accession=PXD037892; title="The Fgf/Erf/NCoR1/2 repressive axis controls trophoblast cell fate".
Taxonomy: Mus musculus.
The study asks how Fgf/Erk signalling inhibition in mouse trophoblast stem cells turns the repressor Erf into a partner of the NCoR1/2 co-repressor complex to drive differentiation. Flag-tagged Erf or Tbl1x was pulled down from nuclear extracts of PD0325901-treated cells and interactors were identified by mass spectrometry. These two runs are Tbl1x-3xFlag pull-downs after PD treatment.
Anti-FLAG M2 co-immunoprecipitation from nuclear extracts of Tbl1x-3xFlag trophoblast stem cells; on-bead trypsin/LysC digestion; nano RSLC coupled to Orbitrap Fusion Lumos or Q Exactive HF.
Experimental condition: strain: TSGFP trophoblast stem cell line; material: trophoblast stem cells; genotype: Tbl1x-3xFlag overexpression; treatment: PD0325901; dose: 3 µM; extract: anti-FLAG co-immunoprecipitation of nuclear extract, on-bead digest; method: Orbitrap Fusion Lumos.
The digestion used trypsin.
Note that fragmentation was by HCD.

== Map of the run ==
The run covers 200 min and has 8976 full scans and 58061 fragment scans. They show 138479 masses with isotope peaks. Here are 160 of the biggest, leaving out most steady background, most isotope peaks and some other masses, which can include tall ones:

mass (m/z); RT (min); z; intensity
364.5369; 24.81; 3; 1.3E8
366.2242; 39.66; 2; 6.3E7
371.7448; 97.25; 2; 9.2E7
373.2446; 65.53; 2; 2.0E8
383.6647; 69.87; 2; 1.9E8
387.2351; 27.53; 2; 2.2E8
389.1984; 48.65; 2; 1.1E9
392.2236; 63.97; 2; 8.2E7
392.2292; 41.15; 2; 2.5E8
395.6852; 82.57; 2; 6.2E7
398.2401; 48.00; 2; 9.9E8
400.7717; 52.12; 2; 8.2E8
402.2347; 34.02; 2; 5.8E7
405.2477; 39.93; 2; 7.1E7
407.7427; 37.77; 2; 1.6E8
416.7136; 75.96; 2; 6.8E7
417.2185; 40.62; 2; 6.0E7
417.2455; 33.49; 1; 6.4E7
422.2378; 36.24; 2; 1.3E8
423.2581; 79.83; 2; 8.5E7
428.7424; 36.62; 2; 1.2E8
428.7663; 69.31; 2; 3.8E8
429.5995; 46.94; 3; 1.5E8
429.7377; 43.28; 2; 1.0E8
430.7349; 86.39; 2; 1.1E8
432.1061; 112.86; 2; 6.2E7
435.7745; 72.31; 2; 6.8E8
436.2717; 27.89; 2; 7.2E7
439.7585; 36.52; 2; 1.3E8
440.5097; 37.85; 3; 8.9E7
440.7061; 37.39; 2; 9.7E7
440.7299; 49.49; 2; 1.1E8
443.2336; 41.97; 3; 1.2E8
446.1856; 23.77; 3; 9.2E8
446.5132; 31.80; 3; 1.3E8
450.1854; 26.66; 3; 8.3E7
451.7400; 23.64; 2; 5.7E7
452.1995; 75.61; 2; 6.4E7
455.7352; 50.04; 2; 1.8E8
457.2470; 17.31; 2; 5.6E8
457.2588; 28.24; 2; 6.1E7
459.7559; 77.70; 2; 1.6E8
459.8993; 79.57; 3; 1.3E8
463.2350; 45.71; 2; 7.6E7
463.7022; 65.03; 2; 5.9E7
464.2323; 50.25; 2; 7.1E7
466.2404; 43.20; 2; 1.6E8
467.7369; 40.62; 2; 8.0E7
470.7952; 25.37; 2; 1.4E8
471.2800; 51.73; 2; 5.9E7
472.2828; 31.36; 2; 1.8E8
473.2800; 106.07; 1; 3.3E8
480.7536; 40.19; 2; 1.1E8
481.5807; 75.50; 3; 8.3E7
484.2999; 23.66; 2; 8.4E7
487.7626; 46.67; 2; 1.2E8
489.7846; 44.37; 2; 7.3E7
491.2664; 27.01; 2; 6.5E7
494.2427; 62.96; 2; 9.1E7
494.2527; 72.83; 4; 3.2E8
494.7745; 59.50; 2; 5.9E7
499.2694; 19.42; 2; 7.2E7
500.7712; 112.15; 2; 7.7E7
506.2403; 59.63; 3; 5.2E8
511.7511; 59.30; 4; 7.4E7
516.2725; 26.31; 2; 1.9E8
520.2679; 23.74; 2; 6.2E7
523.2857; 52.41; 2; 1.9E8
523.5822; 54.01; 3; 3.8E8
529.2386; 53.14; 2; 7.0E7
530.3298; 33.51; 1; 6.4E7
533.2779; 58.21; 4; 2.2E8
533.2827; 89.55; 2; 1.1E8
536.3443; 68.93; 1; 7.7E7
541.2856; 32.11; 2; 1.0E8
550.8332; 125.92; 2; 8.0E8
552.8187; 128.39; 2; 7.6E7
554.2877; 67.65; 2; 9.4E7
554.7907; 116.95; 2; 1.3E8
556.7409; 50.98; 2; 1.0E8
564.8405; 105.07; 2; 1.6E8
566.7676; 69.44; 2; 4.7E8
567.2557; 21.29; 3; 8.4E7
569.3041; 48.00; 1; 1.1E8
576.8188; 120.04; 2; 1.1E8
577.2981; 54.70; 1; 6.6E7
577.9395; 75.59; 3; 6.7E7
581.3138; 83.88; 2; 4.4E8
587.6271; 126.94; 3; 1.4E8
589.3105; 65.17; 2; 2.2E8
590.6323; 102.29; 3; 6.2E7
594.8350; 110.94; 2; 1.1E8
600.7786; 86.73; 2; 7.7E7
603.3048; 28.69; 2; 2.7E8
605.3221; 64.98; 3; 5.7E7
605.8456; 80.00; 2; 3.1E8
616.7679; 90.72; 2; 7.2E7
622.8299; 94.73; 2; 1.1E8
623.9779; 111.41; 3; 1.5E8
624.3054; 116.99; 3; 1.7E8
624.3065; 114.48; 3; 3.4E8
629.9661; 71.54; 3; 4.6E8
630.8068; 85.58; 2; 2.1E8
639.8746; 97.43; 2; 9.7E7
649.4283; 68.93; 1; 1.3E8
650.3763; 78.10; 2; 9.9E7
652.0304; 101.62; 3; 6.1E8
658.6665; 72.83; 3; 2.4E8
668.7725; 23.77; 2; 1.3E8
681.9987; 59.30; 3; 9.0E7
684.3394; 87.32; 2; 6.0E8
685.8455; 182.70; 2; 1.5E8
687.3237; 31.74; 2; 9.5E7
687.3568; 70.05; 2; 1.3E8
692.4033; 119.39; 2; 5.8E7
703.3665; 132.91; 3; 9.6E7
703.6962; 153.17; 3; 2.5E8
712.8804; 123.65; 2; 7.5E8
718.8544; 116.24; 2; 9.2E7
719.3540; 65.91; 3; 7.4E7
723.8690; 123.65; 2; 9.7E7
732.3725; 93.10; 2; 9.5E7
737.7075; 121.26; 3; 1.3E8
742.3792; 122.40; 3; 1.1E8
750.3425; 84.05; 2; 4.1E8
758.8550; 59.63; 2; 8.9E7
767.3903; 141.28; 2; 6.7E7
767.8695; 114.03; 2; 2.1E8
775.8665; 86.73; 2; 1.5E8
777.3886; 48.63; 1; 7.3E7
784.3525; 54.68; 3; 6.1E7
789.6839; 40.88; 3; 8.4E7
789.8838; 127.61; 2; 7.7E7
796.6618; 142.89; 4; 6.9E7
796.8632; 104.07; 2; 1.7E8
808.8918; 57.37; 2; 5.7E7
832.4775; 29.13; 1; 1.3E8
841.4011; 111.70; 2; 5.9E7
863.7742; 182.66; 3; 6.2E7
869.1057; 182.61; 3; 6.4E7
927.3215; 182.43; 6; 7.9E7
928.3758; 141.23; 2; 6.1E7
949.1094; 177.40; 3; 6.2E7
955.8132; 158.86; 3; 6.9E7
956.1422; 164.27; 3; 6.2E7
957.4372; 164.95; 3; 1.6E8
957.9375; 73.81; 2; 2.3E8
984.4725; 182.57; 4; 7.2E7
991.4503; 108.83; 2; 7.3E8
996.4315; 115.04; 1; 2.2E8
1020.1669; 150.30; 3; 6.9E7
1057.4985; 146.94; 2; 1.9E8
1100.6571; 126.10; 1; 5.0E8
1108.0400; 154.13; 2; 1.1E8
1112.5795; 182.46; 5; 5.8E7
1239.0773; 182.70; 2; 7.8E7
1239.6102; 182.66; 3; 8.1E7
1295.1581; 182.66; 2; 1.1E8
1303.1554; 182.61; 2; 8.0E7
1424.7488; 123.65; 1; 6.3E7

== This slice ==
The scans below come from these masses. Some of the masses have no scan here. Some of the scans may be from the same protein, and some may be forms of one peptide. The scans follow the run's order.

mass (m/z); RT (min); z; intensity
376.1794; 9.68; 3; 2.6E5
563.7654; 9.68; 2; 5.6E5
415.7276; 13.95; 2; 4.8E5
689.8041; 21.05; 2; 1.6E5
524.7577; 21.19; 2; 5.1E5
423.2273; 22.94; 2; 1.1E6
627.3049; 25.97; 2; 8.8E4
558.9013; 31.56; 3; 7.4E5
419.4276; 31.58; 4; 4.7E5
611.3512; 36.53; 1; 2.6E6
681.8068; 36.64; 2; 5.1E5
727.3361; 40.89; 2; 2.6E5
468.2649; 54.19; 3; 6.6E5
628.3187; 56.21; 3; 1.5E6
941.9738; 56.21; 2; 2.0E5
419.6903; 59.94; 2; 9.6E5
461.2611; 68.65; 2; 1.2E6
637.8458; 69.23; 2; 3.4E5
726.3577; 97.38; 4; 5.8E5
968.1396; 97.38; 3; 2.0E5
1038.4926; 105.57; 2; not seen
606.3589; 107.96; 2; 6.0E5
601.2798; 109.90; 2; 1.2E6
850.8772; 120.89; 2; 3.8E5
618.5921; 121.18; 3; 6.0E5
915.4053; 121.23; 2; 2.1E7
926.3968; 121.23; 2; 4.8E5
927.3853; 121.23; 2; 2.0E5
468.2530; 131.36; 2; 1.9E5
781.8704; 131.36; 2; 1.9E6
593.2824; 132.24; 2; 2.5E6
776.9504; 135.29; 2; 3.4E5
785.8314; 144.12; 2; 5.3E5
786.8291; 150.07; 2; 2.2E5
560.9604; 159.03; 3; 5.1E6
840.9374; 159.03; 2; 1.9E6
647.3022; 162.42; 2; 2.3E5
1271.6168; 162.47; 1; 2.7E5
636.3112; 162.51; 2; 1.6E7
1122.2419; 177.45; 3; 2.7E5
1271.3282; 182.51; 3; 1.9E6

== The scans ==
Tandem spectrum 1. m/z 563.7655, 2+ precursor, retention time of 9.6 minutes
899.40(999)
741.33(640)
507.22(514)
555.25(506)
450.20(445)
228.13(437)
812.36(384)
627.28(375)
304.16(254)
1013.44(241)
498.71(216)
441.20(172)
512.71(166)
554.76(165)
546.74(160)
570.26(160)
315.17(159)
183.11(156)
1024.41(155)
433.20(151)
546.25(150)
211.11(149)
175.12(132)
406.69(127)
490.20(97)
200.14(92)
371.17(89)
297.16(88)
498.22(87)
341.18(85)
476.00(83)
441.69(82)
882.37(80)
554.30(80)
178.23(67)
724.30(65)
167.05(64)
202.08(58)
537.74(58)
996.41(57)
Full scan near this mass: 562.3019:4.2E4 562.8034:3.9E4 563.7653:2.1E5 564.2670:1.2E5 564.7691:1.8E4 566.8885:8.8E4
Peptide call: LNSANGHEER
P(correct): 99%
From: RNA-binding protein 39 (Rbm39, Q8VH51)
Ion assignments:
175.12	y1 +R
304.16	y2 +E
433.20	y3 +E
570.26	y4 +H
627.28	y5 +G
741.33	y6 +N
371.17	y6(2+)
812.36	y7 +A
406.69	y7(2+)
899.40	y8 +S
450.20	y8(2+)
1013.44	y9 +N
507.22	y9(2+)
228.13	b2 +LN
315.17	b3 +S
724.30	y6-17
882.37	y8-17
441.20	y8-18(2+)
441.69	y8-17(2+)
996.41	y9-17
498.22	y9-18(2+)
498.71	y9-17(2+)
211.11	b2-17
297.16	b3-18
200.14	a2
554.76	precursor-18(2+)
555.25	precursor-17(2+)
202.08	internal NS

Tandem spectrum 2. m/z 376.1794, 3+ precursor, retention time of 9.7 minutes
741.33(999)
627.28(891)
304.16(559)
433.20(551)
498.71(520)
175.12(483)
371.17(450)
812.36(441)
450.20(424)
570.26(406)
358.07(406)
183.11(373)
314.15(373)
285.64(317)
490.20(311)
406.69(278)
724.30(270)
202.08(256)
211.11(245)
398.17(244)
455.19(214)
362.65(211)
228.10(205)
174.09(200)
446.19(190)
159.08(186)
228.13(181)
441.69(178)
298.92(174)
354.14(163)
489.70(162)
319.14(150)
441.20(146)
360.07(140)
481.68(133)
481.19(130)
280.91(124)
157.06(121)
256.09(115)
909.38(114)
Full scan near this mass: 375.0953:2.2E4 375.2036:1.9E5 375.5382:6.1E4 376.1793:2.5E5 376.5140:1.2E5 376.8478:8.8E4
Same neutral mass as scan 1, at another charge and at about the same time. The peaks in common include scan 1's y3, y4, y5, y6, y6(2+), y7, y7(2+) and y8(2+).
Peptide call: LNSANGHEER
P(correct): 99%
From: RNA-binding protein 39 (Rbm39, Q8VH51)
Ion assignments:
175.12	y1 +R
304.16	y2 +E
433.20	y3 +E
570.26	y4 +H
285.64	y4(2+)
627.28	y5 +G
314.15	y5(2+)
741.33	y6 +N
371.17	y6(2+)
812.36	y7 +A
406.69	y7(2+)
450.20	y8(2+) +S
228.13	b2 +LN
724.30	y6-17
362.65	y6-17(2+)
398.17	y7-17(2+)
441.20	y8-18(2+)
441.69	y8-17(2+)
498.71	y9-17(2+)
211.11	b2-17
159.08	internal SA
174.09	internal NS-28
202.08	internal NS

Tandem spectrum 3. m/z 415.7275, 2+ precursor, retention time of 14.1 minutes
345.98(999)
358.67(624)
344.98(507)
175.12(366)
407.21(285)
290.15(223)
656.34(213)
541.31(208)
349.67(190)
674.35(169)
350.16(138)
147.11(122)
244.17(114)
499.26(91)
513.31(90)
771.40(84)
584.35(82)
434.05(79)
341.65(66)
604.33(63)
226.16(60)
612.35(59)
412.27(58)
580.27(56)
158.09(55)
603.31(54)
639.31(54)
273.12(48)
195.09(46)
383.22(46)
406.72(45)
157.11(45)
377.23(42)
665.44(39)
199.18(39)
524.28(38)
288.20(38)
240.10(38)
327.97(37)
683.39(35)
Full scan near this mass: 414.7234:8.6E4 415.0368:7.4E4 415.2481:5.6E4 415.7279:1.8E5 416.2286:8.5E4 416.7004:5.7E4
Peptide call: RAALEDR
P(correct): 99%
From: Scaffold attachment factor B2 (Safb2, Q80YR5)
Ion assignments:
175.12	y1 +R
290.15	y2 +D
603.31	y5 +ALE
674.35	y6 +A
412.27	b4
541.31	b5 +E
656.34	b6 +D
157.11	y1-18
158.09	y1-17
273.12	y2-17
524.28	b5-17
639.31	b6-17
513.31	a5
406.72	precursor-18(2+)
407.21	precursor-17(2+)

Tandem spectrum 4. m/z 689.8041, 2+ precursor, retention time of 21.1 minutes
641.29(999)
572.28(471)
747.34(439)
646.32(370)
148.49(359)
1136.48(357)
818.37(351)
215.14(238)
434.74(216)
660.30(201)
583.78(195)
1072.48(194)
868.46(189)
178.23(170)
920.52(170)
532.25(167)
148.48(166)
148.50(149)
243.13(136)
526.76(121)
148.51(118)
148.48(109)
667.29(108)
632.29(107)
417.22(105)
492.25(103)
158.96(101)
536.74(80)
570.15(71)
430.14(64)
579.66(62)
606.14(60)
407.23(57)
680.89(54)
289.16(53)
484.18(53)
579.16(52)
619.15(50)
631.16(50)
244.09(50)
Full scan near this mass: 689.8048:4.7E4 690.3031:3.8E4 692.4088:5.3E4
Peptide call: LEGGGM(ox)ASQDQGGR
P(correct): 99%
From: Scaffold attachment factor B2 (Safb2, Q80YR5)
Ion assignments:
289.16	y3 +GGR
417.22	y4 +Q
532.25	y5 +D
660.30	y6 +Q
747.34	y7 +S
818.37	y8 +A
1136.48	y12
243.13	b2 +LE
1072.48	y12-64
215.14	a2
244.09	internal EGG

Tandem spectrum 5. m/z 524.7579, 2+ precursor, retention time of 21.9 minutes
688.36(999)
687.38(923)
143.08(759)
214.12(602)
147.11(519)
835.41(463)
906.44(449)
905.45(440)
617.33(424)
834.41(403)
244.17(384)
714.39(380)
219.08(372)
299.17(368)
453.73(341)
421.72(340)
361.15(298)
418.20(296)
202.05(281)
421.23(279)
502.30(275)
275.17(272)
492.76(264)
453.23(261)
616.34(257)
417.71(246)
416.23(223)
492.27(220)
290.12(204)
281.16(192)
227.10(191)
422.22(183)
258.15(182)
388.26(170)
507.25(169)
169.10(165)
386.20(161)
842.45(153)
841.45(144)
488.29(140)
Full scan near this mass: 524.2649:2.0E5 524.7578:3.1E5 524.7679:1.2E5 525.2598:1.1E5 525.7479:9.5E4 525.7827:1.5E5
Peptide call: AAAM(ox)AN(deam)NLQK
P(correct): 90%
Next best: AAAM(ox)ANN(deam)LQK (10%)
The site of the modification is ambiguous.
From: RNA-binding protein 39 (Rbm39, Q8VH51)
Ion assignments (best match):
147.11	y1 +K
275.17	y2 +Q
388.26	y3 +L
502.30	y4 +N
617.33	y5 +N(deam)
688.36	y6 +A
835.41	y7 +M(ox)
418.20	y7(2+)
906.44	y8 +A
453.73	y8(2+)
143.08	b2 +AA
214.12	b3 +A
361.15	b4 +M(ox)
258.15	y2-17
386.20	y7-64(2+)
421.72	y8-64(2+)
492.76	precursor-64(2+)
219.08	internal AM(ox)
290.12	internal AAM(ox)

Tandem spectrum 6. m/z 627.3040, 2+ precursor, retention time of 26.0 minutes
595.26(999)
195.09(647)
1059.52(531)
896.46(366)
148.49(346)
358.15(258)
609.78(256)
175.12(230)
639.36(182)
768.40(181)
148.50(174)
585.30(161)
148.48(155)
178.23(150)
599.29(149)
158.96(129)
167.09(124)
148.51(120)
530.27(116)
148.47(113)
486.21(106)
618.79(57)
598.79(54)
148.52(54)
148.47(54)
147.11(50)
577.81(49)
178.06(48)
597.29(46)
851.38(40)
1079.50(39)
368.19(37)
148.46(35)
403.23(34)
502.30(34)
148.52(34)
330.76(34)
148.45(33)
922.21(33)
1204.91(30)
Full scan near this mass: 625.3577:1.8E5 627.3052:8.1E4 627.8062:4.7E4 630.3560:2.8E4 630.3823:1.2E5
Peptide call: GHYQEHVIDR
P(correct): 99%
From: Scaffold attachment factor B2 (Safb2, Q80YR5)
Ion assignments:
175.12	y1 +R
403.23	y3 +ID
502.30	y4 +V
639.36	y5 +H
768.40	y6 +E
896.46	y7 +Q
1059.52	y8 +Y
530.27	y8(2+)
598.79	y9(2+) +H
195.09	b2 +GH
358.15	b3 +Y
486.21	b4 +Q
851.38	b7 +EHV
1079.50	b9 +ID
167.09	a2
618.79	precursor-17(2+)

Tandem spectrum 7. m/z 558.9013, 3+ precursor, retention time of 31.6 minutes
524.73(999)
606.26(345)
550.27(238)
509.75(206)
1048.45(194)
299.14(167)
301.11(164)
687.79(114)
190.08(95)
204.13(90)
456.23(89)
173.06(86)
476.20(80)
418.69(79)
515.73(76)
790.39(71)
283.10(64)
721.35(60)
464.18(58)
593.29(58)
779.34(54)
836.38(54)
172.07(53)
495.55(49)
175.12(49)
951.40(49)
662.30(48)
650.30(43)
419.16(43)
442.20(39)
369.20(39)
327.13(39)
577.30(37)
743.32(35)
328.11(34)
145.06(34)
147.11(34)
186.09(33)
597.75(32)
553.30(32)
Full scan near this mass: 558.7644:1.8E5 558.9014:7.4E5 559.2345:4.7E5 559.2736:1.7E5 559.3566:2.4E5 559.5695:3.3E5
Peptide call: DGQYYPDDQHSHGR
P(correct): 99%
From: Scaffold attachment factor B2 (Safb2, Q80YR5)
Ion assignments:
175.12	y1 +R
369.20	y3 +HG
456.23	y4 +S
593.29	y5 +H
721.35	y6 +Q
836.38	y7 +D
418.69	y7(2+)
951.40	y8 +D
476.20	y8(2+)
1048.45	y9 +P
524.73	y9(2+)
606.26	y10(2+) +Y
687.79	y11(2+) +Y
173.06	b2 +DG
301.11	b3 +Q
464.18	b4 +Y
515.73	y9-18(2+)
597.75	y10-17(2+)
743.32	y12-17(2+)
283.10	b3-18
145.06	a2
186.09	internal GQ
299.14	internal YY-28
327.13	internal YY
328.11	internal PDD

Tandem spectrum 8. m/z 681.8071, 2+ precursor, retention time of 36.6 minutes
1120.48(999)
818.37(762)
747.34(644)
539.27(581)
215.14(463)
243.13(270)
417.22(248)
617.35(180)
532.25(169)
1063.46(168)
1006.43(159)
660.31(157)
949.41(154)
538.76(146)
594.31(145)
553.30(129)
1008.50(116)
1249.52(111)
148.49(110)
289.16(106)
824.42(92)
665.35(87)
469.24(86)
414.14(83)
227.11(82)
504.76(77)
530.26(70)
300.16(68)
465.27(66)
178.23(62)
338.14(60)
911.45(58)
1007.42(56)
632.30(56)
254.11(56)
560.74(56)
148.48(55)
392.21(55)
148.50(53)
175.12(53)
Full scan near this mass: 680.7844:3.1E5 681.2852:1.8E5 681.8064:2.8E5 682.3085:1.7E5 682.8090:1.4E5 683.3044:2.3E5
Relative to scan 4, the neutral mass is about 15.99 Da lighter. Recurring here: that scan's b2, y3, y4, y5, y6, y7 and y8. Shifted by that mass: that scan's y12 to 1120.48.
Peptide call: LEGGGMASQDQGGR
P(correct): 99%
From: Scaffold attachment factor B2 (Safb2, Q80YR5)
Ion assignments:
175.12	y1 +R
289.16	y3 +GG
417.22	y4 +Q
532.25	y5 +D
660.31	y6 +Q
747.34	y7 +S
818.37	y8 +A
949.41	y9 +M
1006.43	y10 +G
1063.46	y11 +G
1120.48	y12 +G
560.74	y12(2+)
1249.52	y13 +E
243.13	b2 +LE
300.16	b3 +G
215.14	a2

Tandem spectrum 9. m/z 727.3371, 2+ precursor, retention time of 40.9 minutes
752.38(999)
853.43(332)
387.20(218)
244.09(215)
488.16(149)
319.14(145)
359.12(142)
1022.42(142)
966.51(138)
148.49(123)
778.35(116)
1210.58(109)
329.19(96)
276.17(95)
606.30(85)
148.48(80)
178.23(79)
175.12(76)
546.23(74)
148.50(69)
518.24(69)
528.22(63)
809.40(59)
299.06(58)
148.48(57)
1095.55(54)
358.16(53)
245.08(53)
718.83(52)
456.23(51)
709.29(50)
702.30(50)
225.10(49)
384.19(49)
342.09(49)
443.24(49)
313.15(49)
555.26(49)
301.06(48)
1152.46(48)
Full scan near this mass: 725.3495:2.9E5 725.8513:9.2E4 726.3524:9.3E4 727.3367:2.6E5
Peptide call: DQDELTPGAAGHSR
P(correct): 99%
From: Scaffold attachment factor B2 (Safb2, Q80YR5)
Ion assignments:
175.12	y1 +R
456.23	y4 +GHS
752.38	y8
853.43	y9 +T
966.51	y10 +L
1095.55	y11 +E
1210.58	y12 +D
244.09	b2 +DQ
359.12	b3 +D
488.16	b4 +E
702.30	b6 +LT
342.09	b3-17
718.83	precursor-17(2+)
225.10	internal HS
245.08	internal DE
358.16	internal DEL

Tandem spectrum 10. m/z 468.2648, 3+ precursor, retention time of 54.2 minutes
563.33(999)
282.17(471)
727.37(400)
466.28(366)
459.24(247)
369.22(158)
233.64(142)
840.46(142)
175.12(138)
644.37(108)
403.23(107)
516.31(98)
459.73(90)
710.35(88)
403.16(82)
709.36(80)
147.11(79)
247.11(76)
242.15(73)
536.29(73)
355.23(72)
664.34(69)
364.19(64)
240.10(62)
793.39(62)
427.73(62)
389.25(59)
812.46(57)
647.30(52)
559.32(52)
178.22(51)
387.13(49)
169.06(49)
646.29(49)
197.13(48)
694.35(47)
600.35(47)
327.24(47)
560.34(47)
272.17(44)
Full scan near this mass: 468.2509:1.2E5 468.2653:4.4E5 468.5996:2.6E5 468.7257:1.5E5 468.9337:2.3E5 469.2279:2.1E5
Peptide call: KLNEGQGLPPPPR
P(correct): 99%
From: Scaffold attachment factor B2 (Safb2, Q80YR5)
Ion assignments:
175.12	y1 +R
272.17	y2 +P
369.22	y3 +P
466.28	y4 +P
233.64	y4(2+)
563.33	y5 +P
282.17	y5(2+)
727.37	b7
364.19	b7(2+)
840.46	b8 +L
709.36	b7-18
710.35	b7-17
812.46	a8

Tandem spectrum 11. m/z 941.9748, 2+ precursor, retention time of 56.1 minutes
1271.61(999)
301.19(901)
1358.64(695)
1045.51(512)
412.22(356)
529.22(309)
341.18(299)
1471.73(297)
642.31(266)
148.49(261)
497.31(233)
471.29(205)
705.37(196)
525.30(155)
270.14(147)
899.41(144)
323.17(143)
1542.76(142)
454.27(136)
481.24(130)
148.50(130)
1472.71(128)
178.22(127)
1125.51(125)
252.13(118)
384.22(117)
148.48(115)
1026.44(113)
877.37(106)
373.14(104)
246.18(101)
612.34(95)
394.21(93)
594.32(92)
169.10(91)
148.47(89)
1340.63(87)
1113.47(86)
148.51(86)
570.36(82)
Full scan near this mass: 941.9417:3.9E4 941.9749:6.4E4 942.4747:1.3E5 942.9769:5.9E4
Peptide call: APTAALSPEPQDSKEDVK
P(correct): 99%
From: Scaffold attachment factor B2 (Safb2, Q80YR5) (or a close relative)
Ion assignments:
246.18	y2 +VK
705.37	y6
1045.51	y9 +PQD
1271.61	y11 +PE
1358.64	y12 +S
1471.73	y13 +L
1542.76	y14 +A
169.10	b2 +AP
270.14	b3 +T
341.18	b4 +A
412.22	b5 +A
525.30	b6 +L
612.34	b7 +S
1340.63	y12-18
252.13	b3-18
323.17	b4-18
394.21	b5-18
594.32	b7-18
384.22	a5
497.31	a6
454.27	internal PTAAL

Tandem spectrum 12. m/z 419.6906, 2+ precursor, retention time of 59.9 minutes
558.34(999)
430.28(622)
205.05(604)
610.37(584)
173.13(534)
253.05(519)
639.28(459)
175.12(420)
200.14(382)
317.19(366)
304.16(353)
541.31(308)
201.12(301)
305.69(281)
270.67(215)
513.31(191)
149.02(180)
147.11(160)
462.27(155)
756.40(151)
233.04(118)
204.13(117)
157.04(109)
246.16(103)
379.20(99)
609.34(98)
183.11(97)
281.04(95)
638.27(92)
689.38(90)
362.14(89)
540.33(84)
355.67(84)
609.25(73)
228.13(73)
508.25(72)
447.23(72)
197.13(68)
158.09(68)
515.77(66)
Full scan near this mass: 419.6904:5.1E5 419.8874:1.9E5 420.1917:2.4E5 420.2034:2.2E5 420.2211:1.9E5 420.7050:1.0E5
Peptide call: C(mmts)MQLAAR
P(correct): 99%
From: RNA-binding protein 39 (Rbm39, Q8VH51)
Ion assignments:
175.12	y1 +R
246.16	y2 +A
317.19	y3 +A
430.28	y4 +L
558.34	y5 +Q
689.38	y6 +M
281.04	b2 +C(mmts)M
158.09	y1-17
541.31	y5-17
253.05	a2

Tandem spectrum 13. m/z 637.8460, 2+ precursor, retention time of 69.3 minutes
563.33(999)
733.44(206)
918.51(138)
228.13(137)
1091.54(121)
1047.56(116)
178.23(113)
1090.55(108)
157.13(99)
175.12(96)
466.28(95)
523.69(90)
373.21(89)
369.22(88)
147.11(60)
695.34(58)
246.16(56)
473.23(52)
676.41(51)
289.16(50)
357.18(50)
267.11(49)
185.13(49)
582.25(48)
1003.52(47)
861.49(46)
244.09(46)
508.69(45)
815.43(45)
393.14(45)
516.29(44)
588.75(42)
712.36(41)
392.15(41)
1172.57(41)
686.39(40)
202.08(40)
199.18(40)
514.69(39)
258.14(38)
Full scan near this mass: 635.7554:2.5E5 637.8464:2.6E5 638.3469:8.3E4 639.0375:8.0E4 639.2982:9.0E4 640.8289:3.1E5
Against scan 10, the neutral mass is about 128.10 Da lighter. Recurring here: that scan's y1, y3, y4 and y5. Moved by the same mass: that scan's b8 to 712.36 (b7 here).
Peptide call: LNEGQGLPPPPR
P(correct): 99%
From: Scaffold attachment factor B2 (Safb2, Q80YR5)
Ion assignments:
175.12	y1 +R
369.22	y3 +PP
466.28	y4 +P
563.33	y5 +P
676.41	y6 +L
733.44	y7 +G
861.49	y8 +Q
918.51	y9 +G
1047.56	y10 +E
228.13	b2 +LN
357.18	b3 +E
712.36	b7
1003.52	b10 +PPP
582.25	b6-17
695.34	b7-17
244.09	internal NE

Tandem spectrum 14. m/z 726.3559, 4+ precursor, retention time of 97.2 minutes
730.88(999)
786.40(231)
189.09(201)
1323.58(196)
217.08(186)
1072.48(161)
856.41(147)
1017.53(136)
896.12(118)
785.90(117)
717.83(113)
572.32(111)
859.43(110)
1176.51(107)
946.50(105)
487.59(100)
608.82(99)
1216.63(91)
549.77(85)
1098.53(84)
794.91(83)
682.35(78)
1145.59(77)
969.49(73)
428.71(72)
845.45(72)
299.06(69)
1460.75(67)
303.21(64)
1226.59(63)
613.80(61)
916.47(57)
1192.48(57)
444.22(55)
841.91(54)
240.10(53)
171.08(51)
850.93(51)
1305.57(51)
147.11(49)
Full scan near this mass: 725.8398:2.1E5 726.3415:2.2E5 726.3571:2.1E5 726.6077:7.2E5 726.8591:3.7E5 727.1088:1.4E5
Peptide call: SEPVKEEGSELEQPFAQATSSVGPDRK
P(correct): 99%
From: Scaffold attachment factor B2 (Safb2, Q80YR5) (or a close relative)
Ion assignments:
147.11	y1 +K
303.21	y2 +R
572.32	y5 +GPD
845.45	y8 +SSV
946.50	y9 +T
1017.53	y10 +A
1145.59	y11 +Q
1216.63	y12 +A
608.82	y12(2+)
682.35	y13(2+) +F
1460.75	y14 +P
730.88	y14(2+)
487.59	y14(3+)
794.91	y15(2+) +Q
859.43	y16(2+) +E
896.12	y25(3+)
217.08	b2 +SE
856.41	b8
428.71	b8(2+)
1072.48	b10 +SE
785.90	y15-18(2+)
786.40	y15-17(2+)
189.09	a2
444.22	internal QPFA

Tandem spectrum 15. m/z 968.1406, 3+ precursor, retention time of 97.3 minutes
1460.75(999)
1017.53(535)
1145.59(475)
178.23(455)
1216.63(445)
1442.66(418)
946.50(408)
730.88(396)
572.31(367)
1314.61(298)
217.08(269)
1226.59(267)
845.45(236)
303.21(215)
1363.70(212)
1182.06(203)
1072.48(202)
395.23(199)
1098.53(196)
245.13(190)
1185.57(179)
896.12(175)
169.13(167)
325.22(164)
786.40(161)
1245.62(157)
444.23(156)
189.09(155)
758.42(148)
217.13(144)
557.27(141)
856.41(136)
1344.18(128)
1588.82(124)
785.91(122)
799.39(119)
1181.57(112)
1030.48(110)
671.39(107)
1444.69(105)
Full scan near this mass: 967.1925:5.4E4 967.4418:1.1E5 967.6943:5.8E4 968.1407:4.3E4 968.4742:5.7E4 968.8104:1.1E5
The same neutral mass as scan 14, in a different charge state and at about the same time. The peaks in common include scan 14's y8, y9, y10, y11, y12, y14, y14(2+) and y25(3+).
Peptide call: SEPVKEEGSELEQPFAQATSSVGPDRK
P(correct): 99%
From: Scaffold attachment factor B2 (Safb2, Q80YR5) (or a close relative)
Ion assignments:
303.21	y2 +RK
572.31	y5 +GPD
671.39	y6 +V
758.42	y7 +S
845.45	y8 +S
946.50	y9 +T
1017.53	y10 +A
1145.59	y11 +Q
1216.63	y12 +A
1363.70	y13 +F
1460.75	y14 +P
730.88	y14(2+)
1588.82	y15 +Q
1181.57	y22(2+)
1245.62	y23(2+) +K
896.12	y25(3+) +PV
217.08	b2 +SE
799.39	b7
856.41	b8 +G
1072.48	b10 +SE
1185.57	b11 +L
1314.61	b12 +E
1442.66	b13 +Q
785.91	y15-18(2+)
786.40	y15-17(2+)
189.09	a2
217.13	internal PF-28
245.13	internal PF
325.22	internal PVK
444.23	internal QPFA

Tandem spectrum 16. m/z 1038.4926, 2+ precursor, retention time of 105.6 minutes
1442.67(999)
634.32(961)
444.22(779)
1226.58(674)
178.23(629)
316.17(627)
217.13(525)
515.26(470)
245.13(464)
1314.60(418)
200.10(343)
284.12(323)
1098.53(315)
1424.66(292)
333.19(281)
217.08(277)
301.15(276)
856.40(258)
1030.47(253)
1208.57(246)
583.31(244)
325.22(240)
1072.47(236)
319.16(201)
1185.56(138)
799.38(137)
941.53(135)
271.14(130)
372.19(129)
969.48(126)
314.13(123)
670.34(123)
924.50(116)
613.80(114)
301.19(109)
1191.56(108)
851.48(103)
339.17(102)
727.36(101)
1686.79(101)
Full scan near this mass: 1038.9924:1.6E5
Relative to scan 14, this peptide measures about 826.42 Da lighter. The peaks in common include that scan's b2, b8 and b10. Shifted by that mass: scan 14's y11 to 319.16 (y3 here), y14 to 634.32 (y6 here).
Peptide call: SEPVKEEGSELEQPFAQAT
P(correct): 99%
From: Scaffold attachment factor B2 (Safb2, Q80YR5) (or a close relative)
Ion assignments:
319.16	y3 +QAT
634.32	y6 +PFA
217.08	b2 +SE
314.13	b3 +P
670.34	b6 +VKE
799.38	b7 +E
856.40	b8 +G
1072.47	b10 +SE
1185.56	b11 +L
1314.60	b12 +E
1442.67	b13 +Q
1686.79	b15 +PF
301.15	y3-18
372.19	y4-18
1424.66	b13-18
271.14	internal AQA
316.17	internal PFA
325.22	internal PVK
444.22	internal QPFA
515.26	internal PFAQA
583.31	internal PVKEE

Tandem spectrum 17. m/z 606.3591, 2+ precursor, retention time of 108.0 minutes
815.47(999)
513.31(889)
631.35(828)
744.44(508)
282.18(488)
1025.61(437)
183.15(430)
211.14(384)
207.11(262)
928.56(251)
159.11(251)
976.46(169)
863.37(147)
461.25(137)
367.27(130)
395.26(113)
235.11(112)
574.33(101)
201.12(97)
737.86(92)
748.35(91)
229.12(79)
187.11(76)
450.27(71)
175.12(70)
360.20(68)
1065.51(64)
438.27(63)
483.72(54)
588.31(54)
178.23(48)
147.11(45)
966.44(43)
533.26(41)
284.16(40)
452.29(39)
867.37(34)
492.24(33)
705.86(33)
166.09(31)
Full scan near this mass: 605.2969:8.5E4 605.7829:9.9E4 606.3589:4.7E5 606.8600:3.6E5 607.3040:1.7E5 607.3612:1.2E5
Peptide call: SVPLAIGLTGQR
P(correct): 99%
From: RNA-binding protein 39 (Rbm39, Q8VH51)
Ion assignments:
175.12	y1 +R
360.20	y3 +GQ
461.25	y4 +T
574.33	y5 +L
631.35	y6 +G
744.44	y7 +I
815.47	y8 +A
928.56	y9 +L
1025.61	y10 +P
513.31	y10(2+)
187.11	b2 +SV
284.16	b3 +P
450.27	b5-18
159.11	a2
183.15	internal PL-28
211.14	internal PL
282.18	internal PLA
395.26	internal PLAI
452.29	internal PLAIG

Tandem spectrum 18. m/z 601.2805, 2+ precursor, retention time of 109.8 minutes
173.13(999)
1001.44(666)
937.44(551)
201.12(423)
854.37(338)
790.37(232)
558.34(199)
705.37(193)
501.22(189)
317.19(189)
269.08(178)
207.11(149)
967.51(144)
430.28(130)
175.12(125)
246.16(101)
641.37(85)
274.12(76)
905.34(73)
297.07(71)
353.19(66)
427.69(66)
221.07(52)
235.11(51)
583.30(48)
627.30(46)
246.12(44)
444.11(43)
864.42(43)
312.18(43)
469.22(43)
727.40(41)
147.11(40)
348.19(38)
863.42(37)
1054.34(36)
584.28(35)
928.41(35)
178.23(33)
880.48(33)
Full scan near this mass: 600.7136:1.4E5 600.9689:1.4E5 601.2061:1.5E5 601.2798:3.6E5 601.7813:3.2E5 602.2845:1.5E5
Against scan 12, this peptide measures about 363.18 Da heavier. Shared peaks include that scan's y1, y2, y3, y4 and y5.
Peptide call: TVFC(mmts)M(ox)QLAAR
P(correct): 99%
From: RNA-binding protein 39 (Rbm39, Q8VH51)
Ion assignments:
175.12	y1 +R
246.16	y2 +A
317.19	y3 +A
430.28	y4 +L
558.34	y5 +Q
705.37	y6 +M(ox)
353.19	y6(2+)
854.37	y7 +C(mmts)
427.69	y7(2+)
1001.44	y8 +F
501.22	y8(2+)
201.12	b2 +TV
348.19	b3 +F
641.37	y6-64
790.37	y7-64
937.44	y8-64
469.22	y8-64(2+)
173.13	a2
269.08	internal FC(mmts)-28
297.07	internal FC(mmts)
444.11	internal FC(mmts)M(ox)

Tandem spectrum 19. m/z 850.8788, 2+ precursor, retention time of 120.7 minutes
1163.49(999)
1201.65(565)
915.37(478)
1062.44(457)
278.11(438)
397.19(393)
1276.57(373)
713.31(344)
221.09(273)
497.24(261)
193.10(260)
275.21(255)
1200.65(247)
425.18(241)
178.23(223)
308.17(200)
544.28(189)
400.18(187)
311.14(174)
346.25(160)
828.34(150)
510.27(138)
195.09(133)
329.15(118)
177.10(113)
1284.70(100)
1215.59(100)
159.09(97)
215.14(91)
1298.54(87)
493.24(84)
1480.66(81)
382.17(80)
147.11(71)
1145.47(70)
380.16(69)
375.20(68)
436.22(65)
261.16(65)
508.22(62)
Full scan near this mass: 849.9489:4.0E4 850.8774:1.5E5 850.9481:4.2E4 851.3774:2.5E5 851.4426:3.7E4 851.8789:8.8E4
Peptide call: GYGFITFSDSEC(triox)AKK
P(correct): 90%
From: RNA-binding protein 39 (Rbm39, Q8VH51)
Ion assignments:
147.11	y1 +K
275.21	y2 +K
346.25	y3 +A
497.24	y4 +C(triox)
713.31	y6 +SE
828.34	y7 +D
915.37	y8 +S
1062.44	y9 +F
1163.49	y10 +T
1276.57	y11 +I
1480.66	y13 +GF
221.09	b2 +GY
278.11	b3 +G
425.18	b4 +F
1145.47	y10-18
193.10	a2
397.19	a4
215.14	internal IT
261.16	internal FI

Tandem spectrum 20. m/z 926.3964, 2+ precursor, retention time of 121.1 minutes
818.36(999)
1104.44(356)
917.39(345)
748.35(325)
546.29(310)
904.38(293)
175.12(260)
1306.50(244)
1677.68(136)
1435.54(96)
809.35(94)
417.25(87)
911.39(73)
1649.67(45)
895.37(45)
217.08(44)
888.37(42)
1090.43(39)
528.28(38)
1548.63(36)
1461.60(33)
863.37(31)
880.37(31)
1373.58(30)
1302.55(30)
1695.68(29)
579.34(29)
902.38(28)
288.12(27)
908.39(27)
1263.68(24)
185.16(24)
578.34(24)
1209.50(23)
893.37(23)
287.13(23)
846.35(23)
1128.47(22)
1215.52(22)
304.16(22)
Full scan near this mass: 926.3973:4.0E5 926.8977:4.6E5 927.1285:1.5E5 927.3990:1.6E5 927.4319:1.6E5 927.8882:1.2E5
Peptide call: unassigned

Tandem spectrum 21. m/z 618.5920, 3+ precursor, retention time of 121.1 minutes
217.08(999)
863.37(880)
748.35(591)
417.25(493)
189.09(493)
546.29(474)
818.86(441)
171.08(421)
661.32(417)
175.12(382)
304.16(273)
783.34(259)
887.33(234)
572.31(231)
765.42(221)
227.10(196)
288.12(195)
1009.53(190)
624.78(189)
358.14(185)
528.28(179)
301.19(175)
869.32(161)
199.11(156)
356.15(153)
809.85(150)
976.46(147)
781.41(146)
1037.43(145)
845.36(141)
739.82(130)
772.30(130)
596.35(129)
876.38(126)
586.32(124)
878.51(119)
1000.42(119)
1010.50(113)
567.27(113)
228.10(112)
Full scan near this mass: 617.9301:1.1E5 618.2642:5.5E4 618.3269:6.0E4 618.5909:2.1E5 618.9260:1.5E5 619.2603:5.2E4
Peptide call: TDASSASSFLDSDELER + an aluminium ion in place of three protons (+23.958 Da) (site open)
P(correct): 90%
From: RNA-binding protein 39 (Rbm39, Q8VH51)
Ion assignments:
175.12	y1 +R
304.16	y2 +E
417.25	y3 +L
546.29	y4 +E
661.32	y5 +D
748.35	y6 +S
887.33	y7 +D(al)
1000.42	y8 +L
217.08	b2 +TD
288.12	b3 +A
528.28	y4-18
869.32	y7-18
189.09	a2

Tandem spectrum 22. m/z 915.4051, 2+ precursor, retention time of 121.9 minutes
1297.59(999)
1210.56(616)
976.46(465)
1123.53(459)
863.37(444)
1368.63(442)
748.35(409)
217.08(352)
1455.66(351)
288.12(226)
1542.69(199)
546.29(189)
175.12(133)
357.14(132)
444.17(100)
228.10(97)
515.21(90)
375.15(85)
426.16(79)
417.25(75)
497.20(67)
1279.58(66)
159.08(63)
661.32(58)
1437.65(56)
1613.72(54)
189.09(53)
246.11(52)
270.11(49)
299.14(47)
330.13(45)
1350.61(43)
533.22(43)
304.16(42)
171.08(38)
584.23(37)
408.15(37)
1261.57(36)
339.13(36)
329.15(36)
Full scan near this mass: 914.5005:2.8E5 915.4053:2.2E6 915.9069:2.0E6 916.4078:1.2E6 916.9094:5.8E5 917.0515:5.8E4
Compared with scan 21, the neutral mass is about 23.96 Da lighter. Shared peaks include that scan's b2, b3, y1, y2, y3, y4, y5 and y6. Shifted by that mass: scan 21's y7 to 863.37, y8 to 976.46.
Peptide call: TDASSASSFLDSDELER
P(correct): 99%
From: RNA-binding protein 39 (Rbm39, Q8VH51)
Ion assignments:
175.12	y1 +R
304.16	y2 +E
417.25	y3 +L
546.29	y4 +E
661.32	y5 +D
748.35	y6 +S
863.37	y7 +D
976.46	y8 +L
1123.53	y9 +F
1210.56	y10 +S
1297.59	y11 +S
1368.63	y12 +A
1455.66	y13 +S
1542.69	y14 +S
1613.72	y15 +A
217.08	b2 +TD
288.12	b3 +A
375.15	b4 +S
533.22	b6 +SA
1279.58	y11-18
1350.61	y12-18
1437.65	y13-18
270.11	b3-18
357.14	b4-18
444.17	b5-18
515.21	b6-18
189.09	a2
159.08	internal AS
228.10	internal ASS-18
246.11	internal ASS

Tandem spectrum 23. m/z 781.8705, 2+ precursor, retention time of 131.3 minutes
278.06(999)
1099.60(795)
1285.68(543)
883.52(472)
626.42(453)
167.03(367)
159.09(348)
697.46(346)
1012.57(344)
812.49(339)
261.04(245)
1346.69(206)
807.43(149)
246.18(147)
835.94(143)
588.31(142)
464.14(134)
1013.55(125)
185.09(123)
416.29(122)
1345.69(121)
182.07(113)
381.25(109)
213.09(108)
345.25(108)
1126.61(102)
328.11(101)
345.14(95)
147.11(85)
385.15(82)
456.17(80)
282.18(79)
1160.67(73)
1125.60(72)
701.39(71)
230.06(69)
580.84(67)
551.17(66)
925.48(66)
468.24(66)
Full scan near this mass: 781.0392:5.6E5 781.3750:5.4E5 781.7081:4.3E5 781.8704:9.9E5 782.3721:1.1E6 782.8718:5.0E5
Peptide call: C(mmts)QWSEADAPLAVVK
P(correct): 99%
From: Scaffold attachment factor B2 (Safb2, Q80YR5) (or a close relative)
Ion assignments:
147.11	y1 +K
246.18	y2 +V
345.25	y3 +V
416.29	y4 +A
626.42	y6 +PL
697.46	y7 +A
812.49	y8 +D
883.52	y9 +A
1012.57	y10 +E
1099.60	y11 +S
1285.68	y12 +W
278.06	b2 +C(mmts)Q
464.14	b3 +W
551.17	b4 +S
261.04	b2-17
282.18	internal APL
381.25	internal PLAV
159.09	imm(W)
Probably co-isolated: DPDQTDGPGLGYLSSHIANVER, 3+, precursor 781.04. Ions: b2 213.09, b3 328.11, b4 456.17, y5 588.31, y6 701.39, y8 925.48, y10 1125.60, y12 1345.69

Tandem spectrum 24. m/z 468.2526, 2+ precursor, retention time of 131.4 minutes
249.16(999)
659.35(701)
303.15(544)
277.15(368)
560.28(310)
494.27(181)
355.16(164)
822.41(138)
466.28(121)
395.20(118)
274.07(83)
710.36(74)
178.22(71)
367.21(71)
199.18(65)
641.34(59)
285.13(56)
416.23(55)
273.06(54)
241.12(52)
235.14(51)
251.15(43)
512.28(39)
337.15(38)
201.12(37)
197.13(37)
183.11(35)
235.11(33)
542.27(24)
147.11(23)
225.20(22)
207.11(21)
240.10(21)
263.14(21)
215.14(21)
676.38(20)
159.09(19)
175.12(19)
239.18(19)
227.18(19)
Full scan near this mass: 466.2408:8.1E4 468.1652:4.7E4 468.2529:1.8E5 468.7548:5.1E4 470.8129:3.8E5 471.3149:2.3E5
Peptide call: LYVGSLHF
P(correct): 99%
From: RNA-binding protein 39 (Rbm39, Q8VH51)
Ion assignments:
303.15	y2 +HF
416.23	y3 +L
560.28	y5 +GS
659.35	y6 +V
822.41	y7 +Y
277.15	b2 +LY
285.13	y2-18
542.27	y5-18
641.34	y6-18
249.16	a2
183.11	internal SL-18
201.12	internal SL
235.14	internal YV-28
251.15	internal LH
263.14	internal YV
395.20	internal GSLH

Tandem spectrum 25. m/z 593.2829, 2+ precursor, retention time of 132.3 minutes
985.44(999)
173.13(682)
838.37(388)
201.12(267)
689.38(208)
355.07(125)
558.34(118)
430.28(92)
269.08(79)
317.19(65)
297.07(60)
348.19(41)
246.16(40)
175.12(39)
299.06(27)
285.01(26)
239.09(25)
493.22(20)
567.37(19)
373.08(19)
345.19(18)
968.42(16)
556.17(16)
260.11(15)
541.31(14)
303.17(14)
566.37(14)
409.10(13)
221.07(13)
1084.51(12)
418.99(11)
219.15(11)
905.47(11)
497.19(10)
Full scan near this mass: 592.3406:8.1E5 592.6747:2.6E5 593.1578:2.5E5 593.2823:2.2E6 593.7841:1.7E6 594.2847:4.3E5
Against scan 18, this peptide measures about 16.00 Da lighter. The peaks in common include that scan's b2, b3, y1, y2, y3, y4 and y5. Moved by the same mass, divided by the ion's charge: that scan's y6 to 689.38, y6(2+) to 345.19, y7 to 838.37, y8 to 985.44, y8(2+) to 493.22.
Peptide call: TVFC(mmts)MQLAAR
P(correct): 99%
From: RNA-binding protein 39 (Rbm39, Q8VH51)
Ion assignments:
175.12	y1 +R
246.16	y2 +A
317.19	y3 +A
430.28	y4 +L
558.34	y5 +Q
689.38	y6 +M
345.19	y6(2+)
838.37	y7 +C(mmts)
985.44	y8 +F
493.22	y8(2+)
1084.51	y9 +V
201.12	b2 +TV
348.19	b3 +F
497.19	b4 +C(mmts)
541.31	y5-17
968.42	y8-17
173.13	a2
260.11	internal MQ
269.08	internal FC(mmts)-28
297.07	internal FC(mmts)
409.10	internal C(mmts)MQ
556.17	internal FC(mmts)MQ

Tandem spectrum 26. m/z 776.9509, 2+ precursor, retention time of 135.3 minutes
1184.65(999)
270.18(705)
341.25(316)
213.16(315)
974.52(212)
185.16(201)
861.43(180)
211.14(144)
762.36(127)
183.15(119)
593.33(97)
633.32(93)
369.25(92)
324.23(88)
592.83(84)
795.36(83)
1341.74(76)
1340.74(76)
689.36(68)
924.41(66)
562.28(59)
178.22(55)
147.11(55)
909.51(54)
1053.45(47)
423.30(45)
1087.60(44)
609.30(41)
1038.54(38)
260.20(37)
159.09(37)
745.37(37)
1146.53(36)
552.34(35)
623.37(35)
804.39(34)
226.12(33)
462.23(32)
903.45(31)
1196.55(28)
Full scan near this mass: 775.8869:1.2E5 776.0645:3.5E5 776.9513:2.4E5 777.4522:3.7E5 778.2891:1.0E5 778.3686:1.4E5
Peptide call: VLGVPIIVQ(deam)ASQAEK
P(correct): 99%
From: RNA-binding protein 39 (Rbm39, Q8VH51)
Ion assignments:
147.11	y1 +K
562.28	y5
633.32	y6 +A
762.36	y7 +Q(deam)
861.43	y8 +V
974.52	y9 +I
1087.60	y10 +I
1184.65	y11 +P
592.83	y11(2+)
1340.74	y13 +GV
213.16	b2 +VL
270.18	b3 +G
369.25	b4 +V
185.16	a2
341.25	a4
183.15	internal PI-28
211.14	internal PI
324.23	internal PII
423.30	internal VPII
552.34	internal PIIVQ(deam)
623.37	internal PIIVQ(deam)A
593.33	y11(2+) M+1
1341.74	y13 M+1

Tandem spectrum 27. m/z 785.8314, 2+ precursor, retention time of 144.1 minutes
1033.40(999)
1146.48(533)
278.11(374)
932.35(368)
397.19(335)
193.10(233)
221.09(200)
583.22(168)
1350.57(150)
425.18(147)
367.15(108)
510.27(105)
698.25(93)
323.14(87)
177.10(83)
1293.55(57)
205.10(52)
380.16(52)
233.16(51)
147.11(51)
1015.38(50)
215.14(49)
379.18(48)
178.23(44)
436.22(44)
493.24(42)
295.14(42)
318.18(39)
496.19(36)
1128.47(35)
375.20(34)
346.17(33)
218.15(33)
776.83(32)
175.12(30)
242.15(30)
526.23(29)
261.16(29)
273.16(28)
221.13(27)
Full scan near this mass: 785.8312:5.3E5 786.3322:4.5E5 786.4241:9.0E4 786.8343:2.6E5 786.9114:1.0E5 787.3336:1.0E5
Compared with scan 19, the neutral mass is about 130.09 Da lighter. Recurring here: that scan's b2, b3, b4 and y1. Moved by the same mass: scan 19's y4 to 367.15 (y3 here), y6 to 583.22 (y5 here), y7 to 698.25 (y6 here), y9 to 932.35 (y8 here), y10 to 1033.40 (y9 here).
Peptide call: GYGFITFSDSEC(mmts)AK
P(correct): 99%
From: RNA-binding protein 39 (Rbm39, Q8VH51)
Ion assignments:
147.11	y1 +K
218.15	y2 +A
367.15	y3 +C(mmts)
496.19	y4 +E
583.22	y5 +S
698.25	y6 +D
932.35	y8 +FS
1033.40	y9 +T
1146.48	y10 +I
1293.55	y11 +F
1350.57	y12 +G
221.09	b2 +GY
278.11	b3 +G
425.18	b4 +F
1015.38	y9-18
1128.47	y10-18
193.10	a2
397.19	a4
776.83	precursor-18(2+)
177.10	internal GF-28
205.10	internal GF
215.14	internal IT
233.16	internal FI-28
261.16	internal FI
318.18	internal GFI

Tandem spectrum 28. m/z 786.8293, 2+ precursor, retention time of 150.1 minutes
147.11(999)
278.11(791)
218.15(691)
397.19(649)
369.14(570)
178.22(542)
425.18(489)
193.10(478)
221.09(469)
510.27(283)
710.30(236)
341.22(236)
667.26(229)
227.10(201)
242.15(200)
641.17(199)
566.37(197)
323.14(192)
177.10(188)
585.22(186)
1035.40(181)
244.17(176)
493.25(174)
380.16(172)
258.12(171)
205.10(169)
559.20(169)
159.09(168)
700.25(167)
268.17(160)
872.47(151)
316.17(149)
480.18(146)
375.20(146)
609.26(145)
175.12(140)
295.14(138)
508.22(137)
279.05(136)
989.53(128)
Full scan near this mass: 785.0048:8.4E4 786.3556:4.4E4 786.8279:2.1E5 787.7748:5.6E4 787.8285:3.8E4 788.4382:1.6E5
Relative to scan 27, this peptide measures about 2.00 Da heavier. The peaks in common include that scan's b2, b3, b4, y1 and y2. Moved by the same mass: that scan's y3 to 369.14, y5 to 585.22, y6 to 700.25, y9 to 1035.40.
Peptide call: GYGFITFSDSEC(triox)AK
P(correct): 90%
From: RNA-binding protein 39 (Rbm39, Q8VH51)
Ion assignments:
147.11	y1 +K
218.15	y2 +A
369.14	y3 +C(triox)
585.22	y5 +SE
700.25	y6 +D
1035.40	y9 +TFS
221.09	b2 +GY
278.11	b3 +G
425.18	b4 +F
480.18	y4-18
193.10	a2
397.19	a4
177.10	internal GF-28
205.10	internal GF

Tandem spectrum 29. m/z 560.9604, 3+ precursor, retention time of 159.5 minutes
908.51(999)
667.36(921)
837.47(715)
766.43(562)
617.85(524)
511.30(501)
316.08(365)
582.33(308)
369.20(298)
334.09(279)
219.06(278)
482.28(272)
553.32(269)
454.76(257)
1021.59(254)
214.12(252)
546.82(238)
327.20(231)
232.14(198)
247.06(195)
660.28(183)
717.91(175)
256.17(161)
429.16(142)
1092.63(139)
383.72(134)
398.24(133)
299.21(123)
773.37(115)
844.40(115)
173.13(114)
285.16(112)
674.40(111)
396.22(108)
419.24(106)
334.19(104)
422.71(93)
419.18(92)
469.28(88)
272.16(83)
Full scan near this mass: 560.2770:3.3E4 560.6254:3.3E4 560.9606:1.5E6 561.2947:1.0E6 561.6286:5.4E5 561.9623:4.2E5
Peptide call: C(mmts)PSIAAAIAAVNALHGR
P(correct): 99%
From: RNA-binding protein 39 (Rbm39, Q8VH51)
Ion assignments:
232.14	y2 +GR
369.20	y3 +H
482.28	y4 +L
553.32	y5 +A
667.36	y6 +N
334.19	y6(2+)
766.43	y7 +V
383.72	y7(2+)
837.47	y8 +A
419.24	y8(2+)
908.51	y9 +A
454.76	y9(2+)
1021.59	y10 +I
511.30	y10(2+)
1092.63	y11 +A
546.82	y11(2+)
582.33	y12(2+) +A
617.85	y13(2+) +A
674.40	y14(2+) +I
717.91	y15(2+) +S
247.06	b2 +C(mmts)P
334.09	b3 +S
660.28	b7
773.37	b8 +I
844.40	b9 +A
316.08	b3-18
429.16	b4-18
219.06	a2
214.12	internal VN
256.17	internal IAA
272.16	internal SIA
285.16	internal AVN
327.20	internal IAAA
398.24	internal VNAL

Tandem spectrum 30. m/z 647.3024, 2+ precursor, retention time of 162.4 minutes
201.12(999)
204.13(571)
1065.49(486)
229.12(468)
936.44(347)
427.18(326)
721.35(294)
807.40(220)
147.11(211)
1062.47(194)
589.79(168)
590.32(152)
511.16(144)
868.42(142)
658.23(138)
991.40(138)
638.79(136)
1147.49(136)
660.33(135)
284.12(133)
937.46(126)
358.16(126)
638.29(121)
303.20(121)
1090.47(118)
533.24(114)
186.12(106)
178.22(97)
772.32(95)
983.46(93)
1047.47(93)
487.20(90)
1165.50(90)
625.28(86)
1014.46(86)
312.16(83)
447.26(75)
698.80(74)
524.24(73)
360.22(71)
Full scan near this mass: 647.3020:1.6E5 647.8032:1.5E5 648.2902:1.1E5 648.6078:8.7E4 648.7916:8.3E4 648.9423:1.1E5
Peptide call: not identified

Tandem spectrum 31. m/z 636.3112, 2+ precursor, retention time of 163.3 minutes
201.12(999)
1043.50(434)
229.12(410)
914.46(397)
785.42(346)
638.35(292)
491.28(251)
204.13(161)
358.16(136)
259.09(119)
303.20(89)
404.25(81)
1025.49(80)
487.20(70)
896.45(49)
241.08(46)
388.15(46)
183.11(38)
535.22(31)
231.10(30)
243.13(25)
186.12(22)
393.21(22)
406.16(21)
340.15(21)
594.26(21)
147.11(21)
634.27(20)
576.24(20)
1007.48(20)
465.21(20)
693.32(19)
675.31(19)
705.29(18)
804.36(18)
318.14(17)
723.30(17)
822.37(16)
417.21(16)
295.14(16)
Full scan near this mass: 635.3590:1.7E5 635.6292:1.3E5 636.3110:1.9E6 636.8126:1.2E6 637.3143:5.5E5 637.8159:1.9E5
Peptide call: DLEEFFSTVGK
P(correct): 99%
From: RNA-binding protein 39 (Rbm39, Q8VH51)
Ion assignments:
147.11	y1 +K
204.13	y2 +G
303.20	y3 +V
404.25	y4 +T
491.28	y5 +S
638.35	y6 +F
785.42	y7 +F
393.21	y7(2+)
914.46	y8 +E
1043.50	y9 +E
229.12	b2 +DL
358.16	b3 +E
487.20	b4 +E
634.27	b5 +F
186.12	y2-18
896.45	y8-18
1025.49	y9-18
340.15	b3-18
201.12	a2
231.10	internal EE-28
241.08	internal EE-18
243.13	internal LE
259.09	internal EE
295.14	internal FF

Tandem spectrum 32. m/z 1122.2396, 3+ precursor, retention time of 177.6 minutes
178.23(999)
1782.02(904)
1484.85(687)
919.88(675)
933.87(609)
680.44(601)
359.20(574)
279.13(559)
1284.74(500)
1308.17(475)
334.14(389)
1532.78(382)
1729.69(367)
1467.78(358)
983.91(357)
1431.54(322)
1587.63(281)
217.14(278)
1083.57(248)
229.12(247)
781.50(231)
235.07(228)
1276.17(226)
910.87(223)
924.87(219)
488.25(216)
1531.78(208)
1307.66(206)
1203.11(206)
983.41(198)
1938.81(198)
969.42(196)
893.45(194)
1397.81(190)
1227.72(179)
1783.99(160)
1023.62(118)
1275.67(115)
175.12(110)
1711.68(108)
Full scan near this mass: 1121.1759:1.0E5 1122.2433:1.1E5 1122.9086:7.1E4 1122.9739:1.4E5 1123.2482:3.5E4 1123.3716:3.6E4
Peptide call: MITAAYVPLPTYHNLFPDSM(ox)TATQ(deam)LLVPSR
P(correct): 30%
Next best: MITAAYVPLPTYHN(deam)LFPDSM(ox)TATQLLVPSR (20%)
The site of the modification is ambiguous.
From: RNA-binding protein 39 (Rbm39, Q8VH51), if the peptide is right
Ion assignments (best match):
175.12	y1 +R
359.20	y3 +PS
1532.78	y14
1203.11	y21(2+)
1308.17	y23(2+) +PL
488.25	b5
1276.17	y23-64(2+)
217.14	a2

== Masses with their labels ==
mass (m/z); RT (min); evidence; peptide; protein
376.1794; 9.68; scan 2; LNSANGHEER; Rbm39
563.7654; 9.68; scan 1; LNSANGHEER; Rbm39
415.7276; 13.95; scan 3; RAALEDR; Safb2
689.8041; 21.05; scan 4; LEGGGM(ox)ASQDQGGR; Safb2
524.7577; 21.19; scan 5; AAAM(ox)AN(deam)NLQK (site uncertain); Rbm39
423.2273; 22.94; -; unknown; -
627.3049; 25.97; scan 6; GHYQEHVIDR; Safb2
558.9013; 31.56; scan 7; DGQYYPDDQHSHGR; Safb2
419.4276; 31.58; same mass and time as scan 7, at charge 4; DGQYYPDDQHSHGR; Safb2
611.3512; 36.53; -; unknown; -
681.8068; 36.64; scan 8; LEGGGMASQDQGGR; Safb2
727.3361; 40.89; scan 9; DQDELTPGAAGHSR; Safb2
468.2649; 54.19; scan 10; KLNEGQGLPPPPR; Safb2
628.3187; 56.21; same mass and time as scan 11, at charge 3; APTAALSPEPQDSKEDVK; Safb2 (or a close relative)
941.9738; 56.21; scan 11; APTAALSPEPQDSKEDVK; Safb2 (or a close relative)
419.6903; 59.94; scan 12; C(mmts)MQLAAR; Rbm39
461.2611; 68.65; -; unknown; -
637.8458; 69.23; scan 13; LNEGQGLPPPPR; Safb2
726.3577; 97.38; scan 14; SEPVKEEGSELEQPFAQATSSVGPDRK; Safb2 (or a close relative)
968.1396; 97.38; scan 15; SEPVKEEGSELEQPFAQATSSVGPDRK; Safb2 (or a close relative)
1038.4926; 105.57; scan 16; SEPVKEEGSELEQPFAQAT; Safb2 (or a close relative)
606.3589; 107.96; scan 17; SVPLAIGLTGQR; Rbm39
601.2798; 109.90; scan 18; TVFC(mmts)M(ox)QLAAR; Rbm39
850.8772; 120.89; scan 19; GYGFITFSDSEC(triox)AKK; Rbm39
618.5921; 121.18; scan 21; TDASSASSFLDSDELER with an aluminium ion in place of three protons (+23.958 Da) (unlocalised); Rbm39
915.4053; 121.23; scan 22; TDASSASSFLDSDELER; Rbm39
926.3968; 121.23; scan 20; unknown; -
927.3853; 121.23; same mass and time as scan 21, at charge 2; TDASSASSFLDSDELER, carrying an aluminium ion in place of three protons (+23.958 Da) at an undetermined site; Rbm39
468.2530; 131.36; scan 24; LYVGSLHF; Rbm39
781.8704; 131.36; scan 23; C(mmts)QWSEADAPLAVVK; Safb2 (or a close relative)
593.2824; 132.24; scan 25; TVFC(mmts)MQLAAR; Rbm39
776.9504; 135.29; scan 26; VLGVPIIVQ(deam)ASQAEK; Rbm39
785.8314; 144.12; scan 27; GYGFITFSDSEC(mmts)AK; Rbm39
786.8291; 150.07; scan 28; GYGFITFSDSEC(triox)AK; Rbm39
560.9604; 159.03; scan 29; C(mmts)PSIAAAIAAVNALHGR; Rbm39
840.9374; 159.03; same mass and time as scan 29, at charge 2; C(mmts)PSIAAAIAAVNALHGR; Rbm39
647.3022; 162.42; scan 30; unknown; -
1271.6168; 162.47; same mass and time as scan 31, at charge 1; DLEEFFSTVGK; Rbm39
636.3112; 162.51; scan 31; DLEEFFSTVGK; Rbm39
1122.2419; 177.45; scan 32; MITAAYVPLPTYHNLFPDSM(ox)TATQ(deam)LLVPSR (only a guess); Rbm39, if the peptide is right
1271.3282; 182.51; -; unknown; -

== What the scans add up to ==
- Scans 1, 2, 5, 12, 17, 18, 19, 21, 22, 24, 25, 26, 27, 28, 29 and 31: 12 peptides of RNA-binding protein 39 (Rbm39, Q8VH51). These scans cover residues 22-31, 154-163, 168-178, 206-232, 235-244, 252-259, 292-306, 330-346 and 478-494 of its 530 residues. Scan 32 may belong here too.
- Scans 3, 4, 6, 7, 8, 9, 10, 11, 13, 14, 15, 16 and 23: 11 peptides of Scaffold attachment factor B2 (Safb2, Q80YR5). These scans cover residues 221-247, 297-310, 381-398, 588-601, 790-796, 816-825, 837-850, 871-883 and 964-977 of its 991 residues. 4 of the peptides could also come from a close relative.